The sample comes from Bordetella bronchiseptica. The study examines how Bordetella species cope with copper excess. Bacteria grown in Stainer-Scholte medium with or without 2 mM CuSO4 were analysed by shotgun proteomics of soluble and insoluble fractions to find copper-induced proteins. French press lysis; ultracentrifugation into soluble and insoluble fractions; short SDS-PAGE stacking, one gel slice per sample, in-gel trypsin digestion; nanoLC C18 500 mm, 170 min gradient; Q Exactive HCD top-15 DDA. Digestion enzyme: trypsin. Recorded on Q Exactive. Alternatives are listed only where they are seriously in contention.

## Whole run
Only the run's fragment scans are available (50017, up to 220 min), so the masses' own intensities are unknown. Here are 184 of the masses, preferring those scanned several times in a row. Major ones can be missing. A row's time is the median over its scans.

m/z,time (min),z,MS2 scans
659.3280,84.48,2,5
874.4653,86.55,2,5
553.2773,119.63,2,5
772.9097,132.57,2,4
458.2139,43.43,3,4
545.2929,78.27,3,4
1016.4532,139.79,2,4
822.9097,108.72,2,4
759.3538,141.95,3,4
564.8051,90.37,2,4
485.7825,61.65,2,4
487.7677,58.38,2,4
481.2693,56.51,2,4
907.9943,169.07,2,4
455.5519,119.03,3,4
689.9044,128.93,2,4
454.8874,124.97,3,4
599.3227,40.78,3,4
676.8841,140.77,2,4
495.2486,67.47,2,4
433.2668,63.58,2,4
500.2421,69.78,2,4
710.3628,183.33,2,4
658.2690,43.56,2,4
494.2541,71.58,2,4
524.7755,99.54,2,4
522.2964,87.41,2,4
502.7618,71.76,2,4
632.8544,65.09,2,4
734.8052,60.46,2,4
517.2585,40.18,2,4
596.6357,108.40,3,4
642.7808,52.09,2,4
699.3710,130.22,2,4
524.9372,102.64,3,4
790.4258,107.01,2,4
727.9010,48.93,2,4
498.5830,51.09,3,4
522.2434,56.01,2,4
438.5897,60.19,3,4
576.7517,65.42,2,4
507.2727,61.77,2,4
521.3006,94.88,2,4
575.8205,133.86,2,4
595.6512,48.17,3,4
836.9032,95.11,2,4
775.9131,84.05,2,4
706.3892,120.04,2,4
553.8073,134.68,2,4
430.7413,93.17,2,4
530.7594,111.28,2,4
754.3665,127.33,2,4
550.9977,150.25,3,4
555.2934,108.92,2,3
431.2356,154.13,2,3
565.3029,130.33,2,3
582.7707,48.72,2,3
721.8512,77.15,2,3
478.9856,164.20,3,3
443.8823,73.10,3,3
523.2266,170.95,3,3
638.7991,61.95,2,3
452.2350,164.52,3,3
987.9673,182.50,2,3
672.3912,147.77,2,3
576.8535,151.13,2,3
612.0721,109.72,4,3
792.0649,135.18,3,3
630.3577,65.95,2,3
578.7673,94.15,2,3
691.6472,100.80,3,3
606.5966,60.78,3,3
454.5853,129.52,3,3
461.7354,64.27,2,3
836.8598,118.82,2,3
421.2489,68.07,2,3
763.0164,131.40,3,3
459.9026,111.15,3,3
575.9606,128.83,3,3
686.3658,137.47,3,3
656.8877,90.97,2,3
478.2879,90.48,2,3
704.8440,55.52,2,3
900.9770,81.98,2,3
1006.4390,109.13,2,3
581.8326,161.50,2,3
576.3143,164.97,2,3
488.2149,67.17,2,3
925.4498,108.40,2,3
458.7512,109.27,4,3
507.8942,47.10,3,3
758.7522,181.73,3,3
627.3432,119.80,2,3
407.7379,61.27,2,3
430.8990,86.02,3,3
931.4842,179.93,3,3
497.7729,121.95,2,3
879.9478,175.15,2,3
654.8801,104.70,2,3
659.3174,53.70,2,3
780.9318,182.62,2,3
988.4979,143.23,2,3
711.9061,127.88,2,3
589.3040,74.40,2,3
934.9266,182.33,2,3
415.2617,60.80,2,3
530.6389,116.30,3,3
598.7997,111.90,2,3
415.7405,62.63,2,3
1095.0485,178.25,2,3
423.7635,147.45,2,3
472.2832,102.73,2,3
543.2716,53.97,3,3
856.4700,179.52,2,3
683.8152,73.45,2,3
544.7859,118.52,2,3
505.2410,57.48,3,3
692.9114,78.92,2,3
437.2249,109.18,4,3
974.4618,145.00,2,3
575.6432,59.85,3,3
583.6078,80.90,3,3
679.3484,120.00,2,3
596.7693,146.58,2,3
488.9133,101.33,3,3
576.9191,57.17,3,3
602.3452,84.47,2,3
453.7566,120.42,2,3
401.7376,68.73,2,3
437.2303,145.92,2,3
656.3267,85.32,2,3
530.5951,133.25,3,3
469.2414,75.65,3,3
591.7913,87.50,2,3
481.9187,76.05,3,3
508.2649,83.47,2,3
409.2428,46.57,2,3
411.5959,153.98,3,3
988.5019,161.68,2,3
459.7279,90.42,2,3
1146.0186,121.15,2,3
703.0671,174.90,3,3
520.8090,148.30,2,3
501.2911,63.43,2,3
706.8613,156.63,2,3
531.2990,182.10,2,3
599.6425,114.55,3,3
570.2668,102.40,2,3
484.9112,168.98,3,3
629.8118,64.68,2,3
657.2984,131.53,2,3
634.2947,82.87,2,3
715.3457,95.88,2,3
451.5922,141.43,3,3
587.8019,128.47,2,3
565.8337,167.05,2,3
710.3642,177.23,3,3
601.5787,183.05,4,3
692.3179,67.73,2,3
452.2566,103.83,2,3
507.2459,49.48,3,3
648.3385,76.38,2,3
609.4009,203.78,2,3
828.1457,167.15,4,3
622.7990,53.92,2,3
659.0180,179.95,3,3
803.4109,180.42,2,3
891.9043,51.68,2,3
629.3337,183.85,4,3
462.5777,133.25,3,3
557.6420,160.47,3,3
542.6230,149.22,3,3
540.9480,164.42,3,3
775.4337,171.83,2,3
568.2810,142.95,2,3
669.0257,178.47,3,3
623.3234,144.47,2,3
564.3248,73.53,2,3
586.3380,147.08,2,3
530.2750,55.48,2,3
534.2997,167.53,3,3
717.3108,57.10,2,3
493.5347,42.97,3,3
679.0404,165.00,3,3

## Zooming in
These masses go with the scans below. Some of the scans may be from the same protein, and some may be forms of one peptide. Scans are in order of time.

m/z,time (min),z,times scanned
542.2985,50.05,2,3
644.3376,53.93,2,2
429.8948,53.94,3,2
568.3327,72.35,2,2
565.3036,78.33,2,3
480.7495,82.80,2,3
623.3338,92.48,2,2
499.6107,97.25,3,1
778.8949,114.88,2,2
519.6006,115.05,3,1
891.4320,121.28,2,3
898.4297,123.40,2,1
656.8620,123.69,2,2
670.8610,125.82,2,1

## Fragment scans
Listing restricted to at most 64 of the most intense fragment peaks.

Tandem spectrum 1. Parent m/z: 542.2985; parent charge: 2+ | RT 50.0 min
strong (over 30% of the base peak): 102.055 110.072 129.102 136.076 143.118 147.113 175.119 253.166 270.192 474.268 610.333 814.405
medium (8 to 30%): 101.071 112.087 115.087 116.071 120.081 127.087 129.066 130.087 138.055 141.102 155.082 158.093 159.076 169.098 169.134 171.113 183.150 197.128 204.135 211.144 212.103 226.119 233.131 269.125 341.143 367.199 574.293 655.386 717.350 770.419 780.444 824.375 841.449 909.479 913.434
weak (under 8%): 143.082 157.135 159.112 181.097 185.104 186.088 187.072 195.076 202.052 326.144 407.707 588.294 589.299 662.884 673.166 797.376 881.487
Likeliest peptide: LRPGADLGER (confidence 0.99)
Fragment annotation: imm E 102.055, imm R-17 112.087, y1-17 158.093, y1 175.119, int(PGA) 226.119, b2-17 253.166, b2 270.192, y8(2+) 407.707, y4 474.268, y5 589.299, b6 610.333, y7 717.350, b8 780.444, y8-17 797.376, y8 814.405, a9 881.487, b9 909.479

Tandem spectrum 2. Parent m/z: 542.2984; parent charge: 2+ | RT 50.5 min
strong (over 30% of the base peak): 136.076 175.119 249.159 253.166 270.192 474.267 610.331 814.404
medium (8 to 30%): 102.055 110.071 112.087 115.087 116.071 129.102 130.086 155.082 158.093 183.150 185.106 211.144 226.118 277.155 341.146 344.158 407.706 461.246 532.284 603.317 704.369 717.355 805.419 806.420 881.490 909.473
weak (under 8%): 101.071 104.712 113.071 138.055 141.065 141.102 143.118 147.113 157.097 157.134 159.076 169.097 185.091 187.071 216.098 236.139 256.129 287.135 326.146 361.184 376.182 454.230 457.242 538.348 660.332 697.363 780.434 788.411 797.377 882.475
The same precursor as scan 1. Recurring here: scan 1's b6, b8, b9, y1, y4, y7, y8 and y8(2+).
Likeliest peptide: LRPGADLGER (confidence 0.99)
Fragment annotation: imm E 102.055, imm R-17 112.087, int(PG) 155.082, y1-17 158.093, int(AD-28) 159.076, y1 175.119, int(AD) 187.071, int(PGA) 226.118, b2-17 253.166, b2 270.192, y2-17 287.135, int(PGAD) 341.146, y3-17 344.158, y3 361.184, y8(2+) 407.706, int(PGADL) 454.230, y4-17 457.242, y4 474.267, b6 610.331, y6 660.332, y7 717.355, b8 780.434, y8-17 797.377, y8 814.404, a9 881.490, b9 909.473
Likely interfering peptide: LYTTAAGSAAR (2+, m/z 541.29): b2 277.155, y5 461.246, y6 532.284, y7 603.317, y8 704.369, y9 805.419

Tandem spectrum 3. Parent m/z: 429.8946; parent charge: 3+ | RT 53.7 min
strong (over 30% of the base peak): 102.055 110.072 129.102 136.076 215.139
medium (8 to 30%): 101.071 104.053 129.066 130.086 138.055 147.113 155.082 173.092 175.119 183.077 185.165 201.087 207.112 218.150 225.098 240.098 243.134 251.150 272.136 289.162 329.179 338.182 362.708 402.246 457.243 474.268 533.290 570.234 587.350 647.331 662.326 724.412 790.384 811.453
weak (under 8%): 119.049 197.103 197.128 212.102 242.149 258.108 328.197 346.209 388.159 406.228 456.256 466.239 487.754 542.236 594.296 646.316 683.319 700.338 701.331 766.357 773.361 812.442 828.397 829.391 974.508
Likeliest peptide: IEAYSHLQQAK (confidence 0.99)
Fragment annotation: imm Q 101.071, imm E 102.055, imm H 110.072, y1-18 129.102, y1-17 130.086, imm Y 136.076, y1 147.113, int(EA-28) 173.092, int(EA-18) 183.077, int(SH-28) 197.103, int(EA) 201.087, a2 215.139, y2 218.150, int(SH) 225.098, int(LQ) 242.149, b2 243.134, int(HL) 251.150, y3-18 328.197, y3-17 329.179, int(SHL) 338.182, y3 346.209, y6(2+) 362.708, int(YSH) 388.159, y7(2+) 406.228, y4-18 456.256, y4-17 457.243, int(SHLQ) 466.239, y4 474.268, y8(2+) 487.754, y5 587.350, b6-18 683.319, b6 701.331, y6 724.412, y7 811.453, y8 974.508
Likely interfering peptide: EQIKQEMINR (3+, m/z 430.23): y1 175.119, b2 258.108, y2 289.162, y3 402.246, y4 533.290, y5 662.326, y6 790.384

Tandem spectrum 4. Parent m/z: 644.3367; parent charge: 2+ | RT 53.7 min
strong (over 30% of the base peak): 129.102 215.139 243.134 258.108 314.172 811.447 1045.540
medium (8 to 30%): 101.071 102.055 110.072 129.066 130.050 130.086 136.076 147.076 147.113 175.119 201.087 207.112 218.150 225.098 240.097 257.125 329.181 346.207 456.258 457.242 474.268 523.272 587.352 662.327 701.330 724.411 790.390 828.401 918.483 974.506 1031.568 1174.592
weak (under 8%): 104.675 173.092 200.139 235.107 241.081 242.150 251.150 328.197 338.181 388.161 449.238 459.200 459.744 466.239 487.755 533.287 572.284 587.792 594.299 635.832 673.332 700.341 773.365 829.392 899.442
The same neutral mass as scan 3, in a different charge state and at about the same time. Recurring here: scan 3's y2, y3, y4, y5, y6, y7, y8 and y8(2+).
Likeliest peptide: IEAYSHLQQAK (confidence 0.99)
Fragment annotation: imm Q 101.071, imm E 102.055, imm H 110.072, y1-18 129.102, y1-17 130.086, imm Y 136.076, y1 147.113, int(EA-28) 173.092, y2-18 200.139, int(EA) 201.087, int(AY-28) 207.112, a2 215.139, y2 218.150, int(SH) 225.098, int(AY) 235.107, int(LQ) 242.150, b2 243.134, int(HL) 251.150, int(QQ) 257.125, b3 314.172, y3-18 328.197, y3-17 329.181, int(SHL) 338.181, y3 346.207, int(YSH) 388.161, y4-18 456.258, y4-17 457.242, int(AYSH) 459.200, int(SHLQ) 466.239, y4 474.268, y8(2+) 487.755, y9(2+) 523.272, y5 587.352, y10(2+) 587.792, p-17(2+) 635.832, a6 673.332, b6 701.330, y6 724.411, y7 811.447, y8 974.506, y9 1045.540, y10 1174.592
Likely interfering peptide: EQIKQEMINR (2+, m/z 644.84): y1 175.119, b2 258.108, y4 533.287, y5 662.327, y6 790.390, y7 918.483, y8 1031.568

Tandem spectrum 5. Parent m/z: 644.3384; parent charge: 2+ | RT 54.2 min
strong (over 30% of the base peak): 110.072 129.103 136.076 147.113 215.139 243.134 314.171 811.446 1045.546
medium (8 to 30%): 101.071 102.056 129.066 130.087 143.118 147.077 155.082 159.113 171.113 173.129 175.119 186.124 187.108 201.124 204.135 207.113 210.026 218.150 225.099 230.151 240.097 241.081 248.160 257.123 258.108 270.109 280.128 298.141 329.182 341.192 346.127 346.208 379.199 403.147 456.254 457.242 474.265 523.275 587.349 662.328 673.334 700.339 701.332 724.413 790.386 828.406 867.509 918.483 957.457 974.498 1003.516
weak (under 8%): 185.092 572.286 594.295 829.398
The same neutral mass as scan 3, at another charge. Shared peaks include scan 3's y1, y2, y3, y4, y5, y6, y7 and y8.
Likeliest peptide: IEAYSHLQQAK (confidence 0.99)
Fragment annotation: imm Q 101.071, imm E 102.056, imm H 110.072, y1-18 129.103, y1-17 130.087, imm Y 136.076, y1 147.113, y2-17 201.124, a2 215.139, y2 218.150, int(SH) 225.099, b2 243.134, int(QQ) 257.123, b3 314.171, y3-17 329.182, y3 346.208, y4-18 456.254, y4-17 457.242, y4 474.265, y9(2+) 523.275, y5 587.349, a6 673.334, b6 701.332, y6 724.413, y7 811.446, y8 974.498, y9 1045.546

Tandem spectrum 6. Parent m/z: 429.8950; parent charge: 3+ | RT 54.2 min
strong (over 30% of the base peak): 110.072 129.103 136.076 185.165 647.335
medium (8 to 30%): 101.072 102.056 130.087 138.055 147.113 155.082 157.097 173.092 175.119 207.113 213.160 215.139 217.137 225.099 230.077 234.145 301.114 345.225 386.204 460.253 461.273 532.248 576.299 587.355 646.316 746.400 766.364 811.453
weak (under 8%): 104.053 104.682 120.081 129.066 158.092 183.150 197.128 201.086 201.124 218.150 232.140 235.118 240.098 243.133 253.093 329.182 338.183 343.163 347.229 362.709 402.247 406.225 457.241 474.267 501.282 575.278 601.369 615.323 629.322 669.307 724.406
Same neutral mass as scan 5, in a different charge state and at about the same time. Shared peaks include that scan's b2, y1, y2, y4, y5 and y6.
Likeliest peptide: IEAYSHLQQAK (confidence 0.99)
Fragment annotation: imm Q 101.072, imm E 102.056, imm H 110.072, y1-18 129.103, y1-17 130.087, imm Y 136.076, y1 147.113, y2-17 201.124, a2 215.139, y2 218.150, b2 243.133, y3-17 329.182, int(SHL) 338.183, y6(2+) 362.709, y7(2+) 406.225, y4-17 457.241, y4 474.267, y5 587.355, y6 724.406

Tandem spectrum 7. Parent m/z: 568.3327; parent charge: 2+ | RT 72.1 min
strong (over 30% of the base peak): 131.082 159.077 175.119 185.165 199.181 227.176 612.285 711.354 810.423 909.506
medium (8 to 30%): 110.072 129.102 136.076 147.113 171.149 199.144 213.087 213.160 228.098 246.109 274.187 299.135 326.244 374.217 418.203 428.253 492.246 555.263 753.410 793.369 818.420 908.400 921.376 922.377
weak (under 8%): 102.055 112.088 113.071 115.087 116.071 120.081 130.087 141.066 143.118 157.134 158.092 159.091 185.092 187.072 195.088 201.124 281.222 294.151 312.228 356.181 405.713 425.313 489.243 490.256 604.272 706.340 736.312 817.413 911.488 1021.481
Likeliest peptide: IIVVVGHGADR (confidence 0.99)
Fragment annotation: imm H 110.072, imm R-17 112.088, y1-17 158.092, int(AD-28) 159.077, int(VV-28) 171.149, y1 175.119, int(IV-28) 185.165, int(AD) 187.072, int(GH) 195.088, int(VV) 199.144, a2 199.181, int(IV) 213.160, b2 227.176, int(IVV) 312.228, b3 326.244, y7(2+) 356.181, y8(2+) 405.713, y4 418.203, b4 425.313, y5 555.263, y6 612.285, y7 711.354, y8 810.423

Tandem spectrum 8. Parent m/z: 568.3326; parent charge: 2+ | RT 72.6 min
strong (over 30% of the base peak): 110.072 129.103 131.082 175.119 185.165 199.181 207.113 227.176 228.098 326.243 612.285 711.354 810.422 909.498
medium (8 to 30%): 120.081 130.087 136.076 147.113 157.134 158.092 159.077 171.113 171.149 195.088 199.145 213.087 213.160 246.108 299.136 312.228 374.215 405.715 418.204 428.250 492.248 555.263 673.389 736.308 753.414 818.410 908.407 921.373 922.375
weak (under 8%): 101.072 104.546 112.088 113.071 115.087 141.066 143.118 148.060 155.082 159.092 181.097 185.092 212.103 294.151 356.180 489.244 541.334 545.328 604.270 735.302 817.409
Same precursor as scan 7. Recurring here: scan 7's y1, y4, y5, y6, y7, y7(2+), y8 and y8(2+).
Likeliest peptide: IIVVVGHGADR (confidence 0.99)
Fragment annotation: imm H 110.072, imm R-17 112.088, y1-17 158.092, int(VV-28) 171.149, y1 175.119, int(IV-28) 185.165, int(GH) 195.088, int(VV) 199.145, a2 199.181, int(IV) 213.160, b2 227.176, int(IVV) 312.228, b3 326.243, y7(2+) 356.180, y8(2+) 405.715, y4 418.204, y5 555.263, y6 612.285, y7 711.354, y8 810.422, y9 909.498

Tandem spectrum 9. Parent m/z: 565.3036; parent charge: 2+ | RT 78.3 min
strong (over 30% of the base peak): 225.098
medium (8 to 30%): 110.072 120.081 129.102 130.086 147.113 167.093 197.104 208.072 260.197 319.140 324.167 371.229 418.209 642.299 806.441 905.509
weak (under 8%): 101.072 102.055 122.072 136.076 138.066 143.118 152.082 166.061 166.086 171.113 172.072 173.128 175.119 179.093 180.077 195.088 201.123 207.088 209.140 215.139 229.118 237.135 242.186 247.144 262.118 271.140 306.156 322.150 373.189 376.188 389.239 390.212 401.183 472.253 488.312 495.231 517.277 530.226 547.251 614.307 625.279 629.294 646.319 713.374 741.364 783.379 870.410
Likeliest peptide: SHVGNFVEIK (confidence 0.99)
Fragment annotation: imm E 102.055, imm H 110.072, imm F 120.081, y1-18 129.102, y1-17 130.086, y1 147.113, int(GN) 172.072, a2 197.104, int(VE-28) 201.123, b2-18 207.088, int(HV-28) 209.140, b2 225.098, int(VE) 229.118, int(HV) 237.135, y2-18 242.186, int(FV) 247.144, y2 260.197, int(NF) 262.118, int(VGN) 271.140, b3-18 306.156, int(GNF) 319.140, b3 324.167, y3-18 371.229, int(FVE) 376.188, y3 389.239, int(VGNF) 418.209, y4 488.312, b5 495.231, a6 614.307, b6-17 625.279, b6 642.299, a7 713.374, b7 741.364, y7 806.441, b8 870.410, y8 905.509

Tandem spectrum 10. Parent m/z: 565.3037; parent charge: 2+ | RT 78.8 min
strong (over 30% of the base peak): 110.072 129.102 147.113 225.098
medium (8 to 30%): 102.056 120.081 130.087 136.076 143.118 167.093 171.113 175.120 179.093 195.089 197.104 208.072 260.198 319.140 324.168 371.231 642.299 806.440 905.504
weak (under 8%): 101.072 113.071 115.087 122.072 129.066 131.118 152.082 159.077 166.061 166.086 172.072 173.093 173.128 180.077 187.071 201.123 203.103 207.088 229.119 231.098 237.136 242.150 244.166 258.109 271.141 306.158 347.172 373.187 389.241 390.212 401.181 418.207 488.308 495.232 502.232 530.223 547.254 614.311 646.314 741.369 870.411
Same precursor as scan 9. Shared peaks include that scan's b7, b8, y1, y2, y3, y4, y7 and y8.
Likeliest peptide: SHVGNFVEIK (confidence 0.99)
Fragment annotation: imm E 102.056, imm H 110.072, imm F 120.081, y1-18 129.102, y1-17 130.087, y1 147.113, int(GN) 172.072, a2 197.104, int(VE-28) 201.123, b2-18 207.088, b2 225.098, int(VE) 229.119, int(HV) 237.136, y2 260.198, int(VGN) 271.141, b3-18 306.158, int(GNF) 319.140, b3 324.168, y3-18 371.231, y3 389.241, int(VGNF) 418.207, y4 488.308, b5 495.232, b6 642.299, b7 741.369, y7 806.440, b8 870.411, y8 905.504

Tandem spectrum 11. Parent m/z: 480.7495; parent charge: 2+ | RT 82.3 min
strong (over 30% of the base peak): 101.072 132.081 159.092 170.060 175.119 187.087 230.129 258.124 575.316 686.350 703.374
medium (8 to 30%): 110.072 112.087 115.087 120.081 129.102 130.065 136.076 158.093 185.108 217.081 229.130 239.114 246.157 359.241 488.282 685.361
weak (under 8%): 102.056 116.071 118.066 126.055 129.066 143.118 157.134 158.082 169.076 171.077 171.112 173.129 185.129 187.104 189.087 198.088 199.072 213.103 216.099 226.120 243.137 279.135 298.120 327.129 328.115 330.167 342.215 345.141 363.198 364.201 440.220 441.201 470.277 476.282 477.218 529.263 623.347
Likeliest peptide: AWQSELAR (confidence 0.99)
Fragment annotation: imm Q 101.072, imm E 102.056, imm R-17 112.087, int(LA-28) 157.134, y1-17 158.093, imm W 159.092, y1 175.119, int(LA) 185.129, int(SE-28) 189.087, int(QS-18) 198.088, int(SE-18) 199.072, int(QS) 216.099, int(SE) 217.081, y2-17 229.130, a2 230.129, y2 246.157, b2 258.124, int(QSE-18) 327.129, int(SEL) 330.167, y3-17 342.215, int(QSE) 345.141, y3 359.241, y4-18 470.277, y4 488.282, y5 575.316, y6-18 685.361, y6-17 686.350, y6 703.374

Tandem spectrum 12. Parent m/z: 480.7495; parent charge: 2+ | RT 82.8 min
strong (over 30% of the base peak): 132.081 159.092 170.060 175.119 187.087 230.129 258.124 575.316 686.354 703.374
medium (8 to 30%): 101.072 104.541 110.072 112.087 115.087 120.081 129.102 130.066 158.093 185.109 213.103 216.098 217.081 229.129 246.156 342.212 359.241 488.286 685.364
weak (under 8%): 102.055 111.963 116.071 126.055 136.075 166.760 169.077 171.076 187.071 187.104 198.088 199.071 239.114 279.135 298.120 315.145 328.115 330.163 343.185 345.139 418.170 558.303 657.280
The same precursor as scan 11. Recurring here: that scan's b2, y1, y2, y3, y4, y5 and y6.
Likeliest peptide: AWQSELAR (confidence 0.99)
Fragment annotation: imm Q 101.072, imm E 102.055, imm R-17 112.087, y1-17 158.093, imm W 159.092, y1 175.119, int(QS-18) 198.088, int(SE-18) 199.071, int(QS) 216.098, int(SE) 217.081, y2-17 229.129, a2 230.129, y2 246.156, b2 258.124, int(WQ) 315.145, y3-17 342.212, y6-18(2+) 343.185, int(QSE) 345.139, y3 359.241, y4 488.286, y5 575.316, y6-18 685.364, y6-17 686.354, y6 703.374

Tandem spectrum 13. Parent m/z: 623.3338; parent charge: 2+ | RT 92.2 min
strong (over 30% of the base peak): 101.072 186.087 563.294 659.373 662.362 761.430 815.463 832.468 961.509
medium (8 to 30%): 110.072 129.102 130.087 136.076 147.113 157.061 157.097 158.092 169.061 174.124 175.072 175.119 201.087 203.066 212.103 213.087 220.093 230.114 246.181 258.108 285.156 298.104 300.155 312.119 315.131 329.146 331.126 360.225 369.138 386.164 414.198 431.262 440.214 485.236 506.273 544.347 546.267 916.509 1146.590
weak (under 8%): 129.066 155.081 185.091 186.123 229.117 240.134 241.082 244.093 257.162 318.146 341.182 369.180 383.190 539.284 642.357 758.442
Likeliest peptide: VGQEAVVGPYAR (confidence 0.99)
Fragment annotation: imm Q 101.072, a2 129.102, imm Y 136.076, int(GP) 155.081, b2 157.097, y1-17 158.092, y1 175.119, int(GQ) 186.087, int(EA) 201.087, int(QE-28) 230.114, a3 257.162, int(QE) 258.108, b3 285.156, int(EAV) 300.155, int(GQE) 315.131, int(GPY) 318.146, int(QEA) 329.146, int(GQEA) 386.164, b4 414.198, b5 485.236, y4 506.273, y5-17 546.267, y5 563.294, y6 662.362, y7 761.430, y8 832.468, y9 961.509, y11 1146.590
Likely interfering peptide: SDQTGVDIANVK (2+, m/z 623.82): y1 147.113, b2 203.066, y2 246.181, b3 331.126, y3 360.225, y4 431.262, y5 544.347, y6 659.373, y7 758.442, y8 815.463, y9 916.509

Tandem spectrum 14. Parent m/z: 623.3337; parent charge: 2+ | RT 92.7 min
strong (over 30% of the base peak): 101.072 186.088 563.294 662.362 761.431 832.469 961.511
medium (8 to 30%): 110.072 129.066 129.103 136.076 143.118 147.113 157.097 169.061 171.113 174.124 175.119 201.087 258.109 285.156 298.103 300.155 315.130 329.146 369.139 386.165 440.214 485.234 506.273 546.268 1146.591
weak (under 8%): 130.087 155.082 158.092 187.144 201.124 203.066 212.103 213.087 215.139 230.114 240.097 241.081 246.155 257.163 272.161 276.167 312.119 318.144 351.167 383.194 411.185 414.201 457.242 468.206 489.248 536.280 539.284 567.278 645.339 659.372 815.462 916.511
Same precursor as scan 13. Recurring here: that scan's y1, y4, y5, y6, y7, y8, y9 and y11.
Likeliest peptide: VGQEAVVGPYAR (confidence 0.99)
Fragment annotation: imm Q 101.072, a2 129.103, imm Y 136.076, int(AV-28) 143.118, int(GP) 155.082, b2 157.097, y1-17 158.092, int(AV) 171.113, y1 175.119, int(GQ) 186.088, int(EA) 201.087, int(QE-28) 230.114, int(QE-18) 240.097, y2 246.155, a3 257.163, int(QE) 258.109, b3 285.156, int(EAV) 300.155, int(GQE) 315.130, int(GPY) 318.144, int(QEA) 329.146, int(GQEA) 386.165, b4 414.201, a5 457.242, b5-17 468.206, b5 485.234, y4-17 489.248, y4 506.273, y10-18(2+) 536.280, y5-17 546.268, y5 563.294, b6-17 567.278, y6-17 645.339, y6 662.362, y7 761.431, y8 832.469, y9 961.511, y11 1146.591

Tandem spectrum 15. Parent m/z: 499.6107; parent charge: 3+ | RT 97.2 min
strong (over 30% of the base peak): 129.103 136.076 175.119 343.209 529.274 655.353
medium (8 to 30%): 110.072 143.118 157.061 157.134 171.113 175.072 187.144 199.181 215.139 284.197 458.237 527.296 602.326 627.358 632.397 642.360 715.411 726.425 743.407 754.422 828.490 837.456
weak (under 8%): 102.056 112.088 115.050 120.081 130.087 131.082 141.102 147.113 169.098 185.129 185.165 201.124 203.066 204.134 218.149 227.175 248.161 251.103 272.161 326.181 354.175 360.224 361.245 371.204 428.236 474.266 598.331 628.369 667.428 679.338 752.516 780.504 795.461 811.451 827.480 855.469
Likeliest peptide: RQLEAGVTLADPAR (confidence 0.99)
Fragment annotation: imm E 102.056, imm R-17 112.088, y1 175.119, y3-17 326.181, y3 343.209, b8(2+) 428.236, y4 458.237, b4 527.296, y5 529.274, b5 598.331, a6 627.358, y6 642.360, b6 655.353, a7 726.425, y7 743.407, b7 754.422, a8 827.480, b8-18 837.456, b8 855.469
Likely interfering peptide: VAIIGANGVGK (2+, m/z 499.80): y1 147.113, b2 171.113, y2 204.134, b3 284.197, y4 360.224, y5 474.266, y7 602.326, y8 715.411, y9 828.490

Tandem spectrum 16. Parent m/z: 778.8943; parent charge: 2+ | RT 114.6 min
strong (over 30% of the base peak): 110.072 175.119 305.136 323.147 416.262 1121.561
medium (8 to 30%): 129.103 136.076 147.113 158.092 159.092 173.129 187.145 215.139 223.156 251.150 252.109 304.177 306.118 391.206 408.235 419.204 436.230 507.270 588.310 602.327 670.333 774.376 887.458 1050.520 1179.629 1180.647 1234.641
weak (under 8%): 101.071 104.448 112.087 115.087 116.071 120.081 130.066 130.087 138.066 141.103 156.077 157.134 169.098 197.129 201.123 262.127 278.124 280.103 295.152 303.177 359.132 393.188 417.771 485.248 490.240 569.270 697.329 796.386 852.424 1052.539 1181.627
Likeliest peptide: ANHLAYIGDADIGAR (confidence 0.99)
Fragment annotation: imm H 110.072, imm R-17 112.087, imm Y 136.076, a2 158.092, y1 175.119, int(HL-28) 223.156, int(HL) 251.150, int(NH) 252.109, a3 295.152, y3 303.177, b3-18 305.136, b3-17 306.118, b3 323.147, a4 408.235, y4 416.262, b4-17 419.204, b4 436.230, int(HLAY) 485.248, b5-17 490.240, b5 507.270, y6 602.327, b6 670.333, y8 774.376, y9 887.458, y10 1050.520, y11 1121.561, y12 1234.641

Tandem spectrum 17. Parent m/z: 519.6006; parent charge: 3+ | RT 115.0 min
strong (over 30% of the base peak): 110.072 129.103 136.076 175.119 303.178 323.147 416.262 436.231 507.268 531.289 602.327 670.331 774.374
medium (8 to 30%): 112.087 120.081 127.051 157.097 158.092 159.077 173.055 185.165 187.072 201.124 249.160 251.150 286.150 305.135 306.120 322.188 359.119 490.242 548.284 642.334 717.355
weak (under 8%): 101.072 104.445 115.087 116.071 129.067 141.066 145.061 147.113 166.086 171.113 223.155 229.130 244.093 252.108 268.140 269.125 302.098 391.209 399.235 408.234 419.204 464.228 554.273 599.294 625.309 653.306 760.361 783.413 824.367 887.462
The same neutral mass as scan 16, at another charge and at about the same time. Recurring here: scan 16's b5, b6, y1, y3, y4, y6, y8 and y9.
Likeliest peptide: ANHLAYIGDADIGAR (confidence 0.99)
Fragment annotation: int(GA-28) 101.072, imm H 110.072, imm R-17 112.087, int(GA) 129.067, imm Y 136.076, int(GD-28) 145.061, a2 158.092, int(DA-28) 159.077, int(IG) 171.113, int(GD) 173.055, y1 175.119, int(DA) 187.072, int(HL-28) 223.155, y2-17 229.130, int(GDA) 244.093, int(HL) 251.150, int(NH) 252.108, y3-17 286.150, int(DAD) 302.098, y3 303.178, b3-18 305.135, b3-17 306.120, int(HLA) 322.188, b3 323.147, int(GDAD) 359.119, y4-17 399.235, a4 408.234, y4 416.262, b4-17 419.204, b4 436.231, b5-17 490.242, b5 507.268, y5 531.289, y6 602.327, a6 642.334, b6-17 653.306, b6 670.331, y7 717.355, y8 774.374, b7 783.413, y9 887.462

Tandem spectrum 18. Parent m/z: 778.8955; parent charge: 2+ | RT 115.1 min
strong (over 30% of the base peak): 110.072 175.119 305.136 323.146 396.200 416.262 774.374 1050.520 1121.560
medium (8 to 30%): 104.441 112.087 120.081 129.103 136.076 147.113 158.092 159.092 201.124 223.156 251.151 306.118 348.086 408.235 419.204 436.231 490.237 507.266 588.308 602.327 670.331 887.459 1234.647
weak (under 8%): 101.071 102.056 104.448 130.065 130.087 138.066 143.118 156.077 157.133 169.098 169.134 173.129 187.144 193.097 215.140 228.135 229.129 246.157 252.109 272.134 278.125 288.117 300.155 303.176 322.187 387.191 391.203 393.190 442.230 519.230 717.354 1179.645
The same precursor as scan 16. Shared peaks include scan 16's y3, y4, y6, y8, y9, y10, y11 and y12.
Likeliest peptide: ANHLAYIGDADIGAR (confidence 0.99)
Fragment annotation: imm H 110.072, imm R-17 112.087, imm Y 136.076, a2 158.092, y1 175.119, int(HL-28) 223.156, y2-17 229.129, y2 246.157, int(HL) 251.151, int(NH) 252.109, int(ADI) 300.155, y3 303.176, b3-18 305.136, b3-17 306.118, int(HLA) 322.187, b3 323.146, a4 408.235, y4 416.262, b4-17 419.204, b4 436.231, b5-17 490.237, b5 507.266, y6 602.327, b6 670.331, y7 717.354, y8 774.374, y9 887.459, y10 1050.520, y11 1121.560, y12 1234.647

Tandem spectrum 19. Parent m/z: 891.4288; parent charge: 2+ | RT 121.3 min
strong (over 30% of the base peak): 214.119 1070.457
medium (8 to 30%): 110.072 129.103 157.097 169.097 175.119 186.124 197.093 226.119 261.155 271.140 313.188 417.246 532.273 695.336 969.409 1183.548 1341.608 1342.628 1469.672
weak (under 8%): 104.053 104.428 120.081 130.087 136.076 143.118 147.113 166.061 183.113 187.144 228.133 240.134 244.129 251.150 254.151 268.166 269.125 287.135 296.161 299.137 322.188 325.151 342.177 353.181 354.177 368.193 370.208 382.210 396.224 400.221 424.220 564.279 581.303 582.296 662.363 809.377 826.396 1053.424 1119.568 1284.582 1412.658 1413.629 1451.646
Likeliest peptide: VNVGAGTITC(cam)NYDGVNK (confidence 0.99)
Fragment annotation: y1-18 129.103, y1-17 130.087, imm Y 136.076, y1 147.113, int(VG) 157.097, a2 186.124, b2-17 197.093, b2 214.119, int(VGA) 228.133, y2-17 244.129, y2 261.155, int(NVG) 271.140, int(GAGT) 287.135, b3-17 296.161, b3 313.188, int(NVGA) 342.177, b4-17 353.181, b4 370.208, y4-17 400.221, y4 417.246, b5-17 424.220, y5 532.273, b7-18 581.303, y6 695.336, y7 809.377, y8 969.409, y9-17 1053.424, y9 1070.457, y10 1183.548, y11 1284.582, y12 1341.608, y13 1412.658, y14-18 1451.646, y14 1469.672

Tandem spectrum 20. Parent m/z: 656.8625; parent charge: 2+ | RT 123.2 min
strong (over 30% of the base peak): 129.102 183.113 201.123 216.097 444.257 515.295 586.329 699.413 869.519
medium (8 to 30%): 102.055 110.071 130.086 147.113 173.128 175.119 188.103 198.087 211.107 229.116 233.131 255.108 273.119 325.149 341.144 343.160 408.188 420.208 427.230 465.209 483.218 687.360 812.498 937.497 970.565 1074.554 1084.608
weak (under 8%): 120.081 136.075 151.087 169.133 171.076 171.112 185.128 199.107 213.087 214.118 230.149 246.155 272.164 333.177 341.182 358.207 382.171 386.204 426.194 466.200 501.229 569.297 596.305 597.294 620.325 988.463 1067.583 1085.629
Likeliest peptide: EVNTGILAAPTAR (confidence 0.99)
Fragment annotation: a1 102.055, int(GI) 171.112, y1 175.119, int(LA) 185.128, int(NT-28) 188.103, int(NT-18) 198.087, int(PT) 199.107, a2 201.123, b2-18 211.107, int(VN) 214.118, int(NT) 216.097, b2 229.116, y2 246.155, int(NTG-18) 255.108, int(NTG) 273.119, b3-18 325.149, int(AAPT) 341.182, b3 343.160, int(NTGI) 386.204, b4-18 426.194, y4-17 427.230, y4 444.257, b5-18 483.218, b5 501.229, y5 515.295, y6 586.329, b6-18 596.305, y7 699.413, y8 812.498, y9 869.519, y10 970.565, y11 1084.608
Likely interfering peptide: KTPDQLNVHGFITVSGEK (3+, m/z 657.34): y1 147.113, b2 230.149, y3 333.177, y4 420.208, y6 620.325, y9 937.497, y10 1074.554

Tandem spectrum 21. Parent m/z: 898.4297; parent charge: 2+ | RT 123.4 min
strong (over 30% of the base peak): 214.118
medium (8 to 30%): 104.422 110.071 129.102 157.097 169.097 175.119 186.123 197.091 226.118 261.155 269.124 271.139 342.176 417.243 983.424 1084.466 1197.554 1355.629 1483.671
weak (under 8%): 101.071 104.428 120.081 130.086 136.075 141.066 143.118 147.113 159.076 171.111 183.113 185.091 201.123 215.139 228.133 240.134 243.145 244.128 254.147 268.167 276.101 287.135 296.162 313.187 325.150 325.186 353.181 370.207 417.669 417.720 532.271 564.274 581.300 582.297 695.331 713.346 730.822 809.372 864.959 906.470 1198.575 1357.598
Compared with scan 19, the neutral mass is about 14.00 Da heavier. Recurring here: scan 19's b3, b4, y1, y2, y4, y5, y6 and y7. Shifted by that mass: that scan's y8 to 983.424, y9 to 1084.466, y10 to 1197.554, y12 to 1355.629, y14 to 1483.671.
Likeliest peptide: VNVGAGTITC(pam)NYDGVNK (confidence 0.90)
Fragment annotation: y1-18 129.102, y1-17 130.086, imm Y 136.075, int(GT-18) 141.066, y1 147.113, int(VG) 157.097, int(GT) 159.076, a2 186.123, b2-17 197.091, b2 214.118, int(TI) 215.139, int(VGA) 228.133, y2-18 243.145, y2-17 244.128, y2 261.155, int(NVG) 271.139, int(TC(pam)) 276.101, int(GAGT) 287.135, b3-17 296.162, b3 313.187, int(NVGA) 342.176, b4-17 353.181, b4 370.207, y4 417.243, y5 532.271, b7-18 581.300, b7-17 582.297, y6 695.331, y7 809.372, y8 983.424, y9 1084.466, y10 1197.554, y12 1355.629, y14 1483.671

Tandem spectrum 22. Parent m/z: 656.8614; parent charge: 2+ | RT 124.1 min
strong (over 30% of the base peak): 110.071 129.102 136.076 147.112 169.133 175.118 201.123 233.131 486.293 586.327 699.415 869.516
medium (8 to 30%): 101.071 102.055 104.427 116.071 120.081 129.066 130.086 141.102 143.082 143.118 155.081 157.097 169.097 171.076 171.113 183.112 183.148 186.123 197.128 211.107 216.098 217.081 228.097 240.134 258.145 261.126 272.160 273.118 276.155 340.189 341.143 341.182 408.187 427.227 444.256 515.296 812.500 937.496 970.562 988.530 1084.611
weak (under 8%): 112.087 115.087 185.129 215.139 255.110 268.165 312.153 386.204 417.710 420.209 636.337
Same precursor as scan 20. Recurring here: scan 20's y4, y5, y6, y7, y8, y9, y10 and y11.
Likeliest peptide: EVNTGILAAPTAR (confidence 0.99)
Fragment annotation: a1 102.055, imm R-17 112.087, y1 175.118, a2 201.123, b2-18 211.107, int(AAP) 240.134, int(NTG-18) 255.110, int(TGI) 272.160, int(NTG) 273.118, int(AAPT) 341.182, int(NTGI) 386.204, y4-17 427.227, y4 444.256, y5 515.296, y6 586.327, y7 699.415, y8 812.500, y9 869.516, y10 970.562, y11 1084.611

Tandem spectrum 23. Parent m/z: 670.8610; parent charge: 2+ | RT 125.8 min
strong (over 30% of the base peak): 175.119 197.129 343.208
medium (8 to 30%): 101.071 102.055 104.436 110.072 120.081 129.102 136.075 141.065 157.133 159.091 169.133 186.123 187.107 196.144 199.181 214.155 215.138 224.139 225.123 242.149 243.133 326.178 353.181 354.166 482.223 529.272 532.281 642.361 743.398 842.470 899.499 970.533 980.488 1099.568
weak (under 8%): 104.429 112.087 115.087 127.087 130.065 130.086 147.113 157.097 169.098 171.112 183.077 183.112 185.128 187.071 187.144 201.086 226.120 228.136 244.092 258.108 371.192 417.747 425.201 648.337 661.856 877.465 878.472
Against scan 15, this peptide measures about 156.10 Da lighter. The peaks in common include that scan's y1, y3, y5, y6 and y7. Shifted by that mass: that scan's b4 to 371.192 (b3 here).
Likeliest peptide: QLEAGVTLADPAR (confidence 0.99)
Fragment annotation: a1 101.071, imm E 102.055, imm R-17 112.087, int(GV-28) 129.102, int(GV) 157.097, int(LA-28) 157.133, int(PA) 169.098, y1 175.119, int(EA-18) 183.077, int(LA) 185.128, int(AD) 187.071, int(TL-28) 187.144, int(TL-18) 197.129, int(EA) 201.086, a2 214.155, int(TL) 215.138, b2-18 224.139, b2-17 225.123, int(AGV) 228.136, b2 242.149, int(LE) 243.133, int(EAG) 258.108, y3-17 326.178, y3 343.208, b3-18 353.181, b3-17 354.166, b3 371.192, b4-17 425.201, b5-17 482.223, y5 529.272, y6 642.361, p-18(2+) 661.856, y7 743.398, y8 842.470, y9 899.499, y10 970.533, b10-18 980.488, y11 1099.568

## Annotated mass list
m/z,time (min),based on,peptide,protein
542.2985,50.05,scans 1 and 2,LRPGADLGER,glmU
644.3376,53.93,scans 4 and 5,IEAYSHLQQAK,glmU
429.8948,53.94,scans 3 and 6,IEAYSHLQQAK,glmU
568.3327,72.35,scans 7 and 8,IIVVVGHGADR,glmU
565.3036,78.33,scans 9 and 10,SHVGNFVEIK,glmU
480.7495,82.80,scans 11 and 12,AWQSELAR,glmU
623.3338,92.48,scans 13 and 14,VGQEAVVGPYAR,glmU
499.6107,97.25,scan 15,RQLEAGVTLADPAR,glmU
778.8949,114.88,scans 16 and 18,ANHLAYIGDADIGAR,glmU
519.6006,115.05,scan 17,ANHLAYIGDADIGAR,glmU
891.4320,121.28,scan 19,VNVGAGTITC(cam)NYDGVNK,glmU
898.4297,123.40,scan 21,VNVGAGTITC(pam)NYDGVNK,glmU
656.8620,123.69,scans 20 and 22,EVNTGILAAPTAR,glmU
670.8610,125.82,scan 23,QLEAGVTLADPAR,glmU

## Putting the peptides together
- Scans 1, 2, 3, 4, 5, 6, 7, 8, 9, 10, 11, 12, 13, 14, 15, 16, 17, 18, 19, 20, 21, 22 and 23: 11 peptides of Bifunctional protein GlmU (glmU, Q7WE21). These scans cover residues 47-57, 168-180, 239-260, 310-352 and 362-393 of its 457 residues.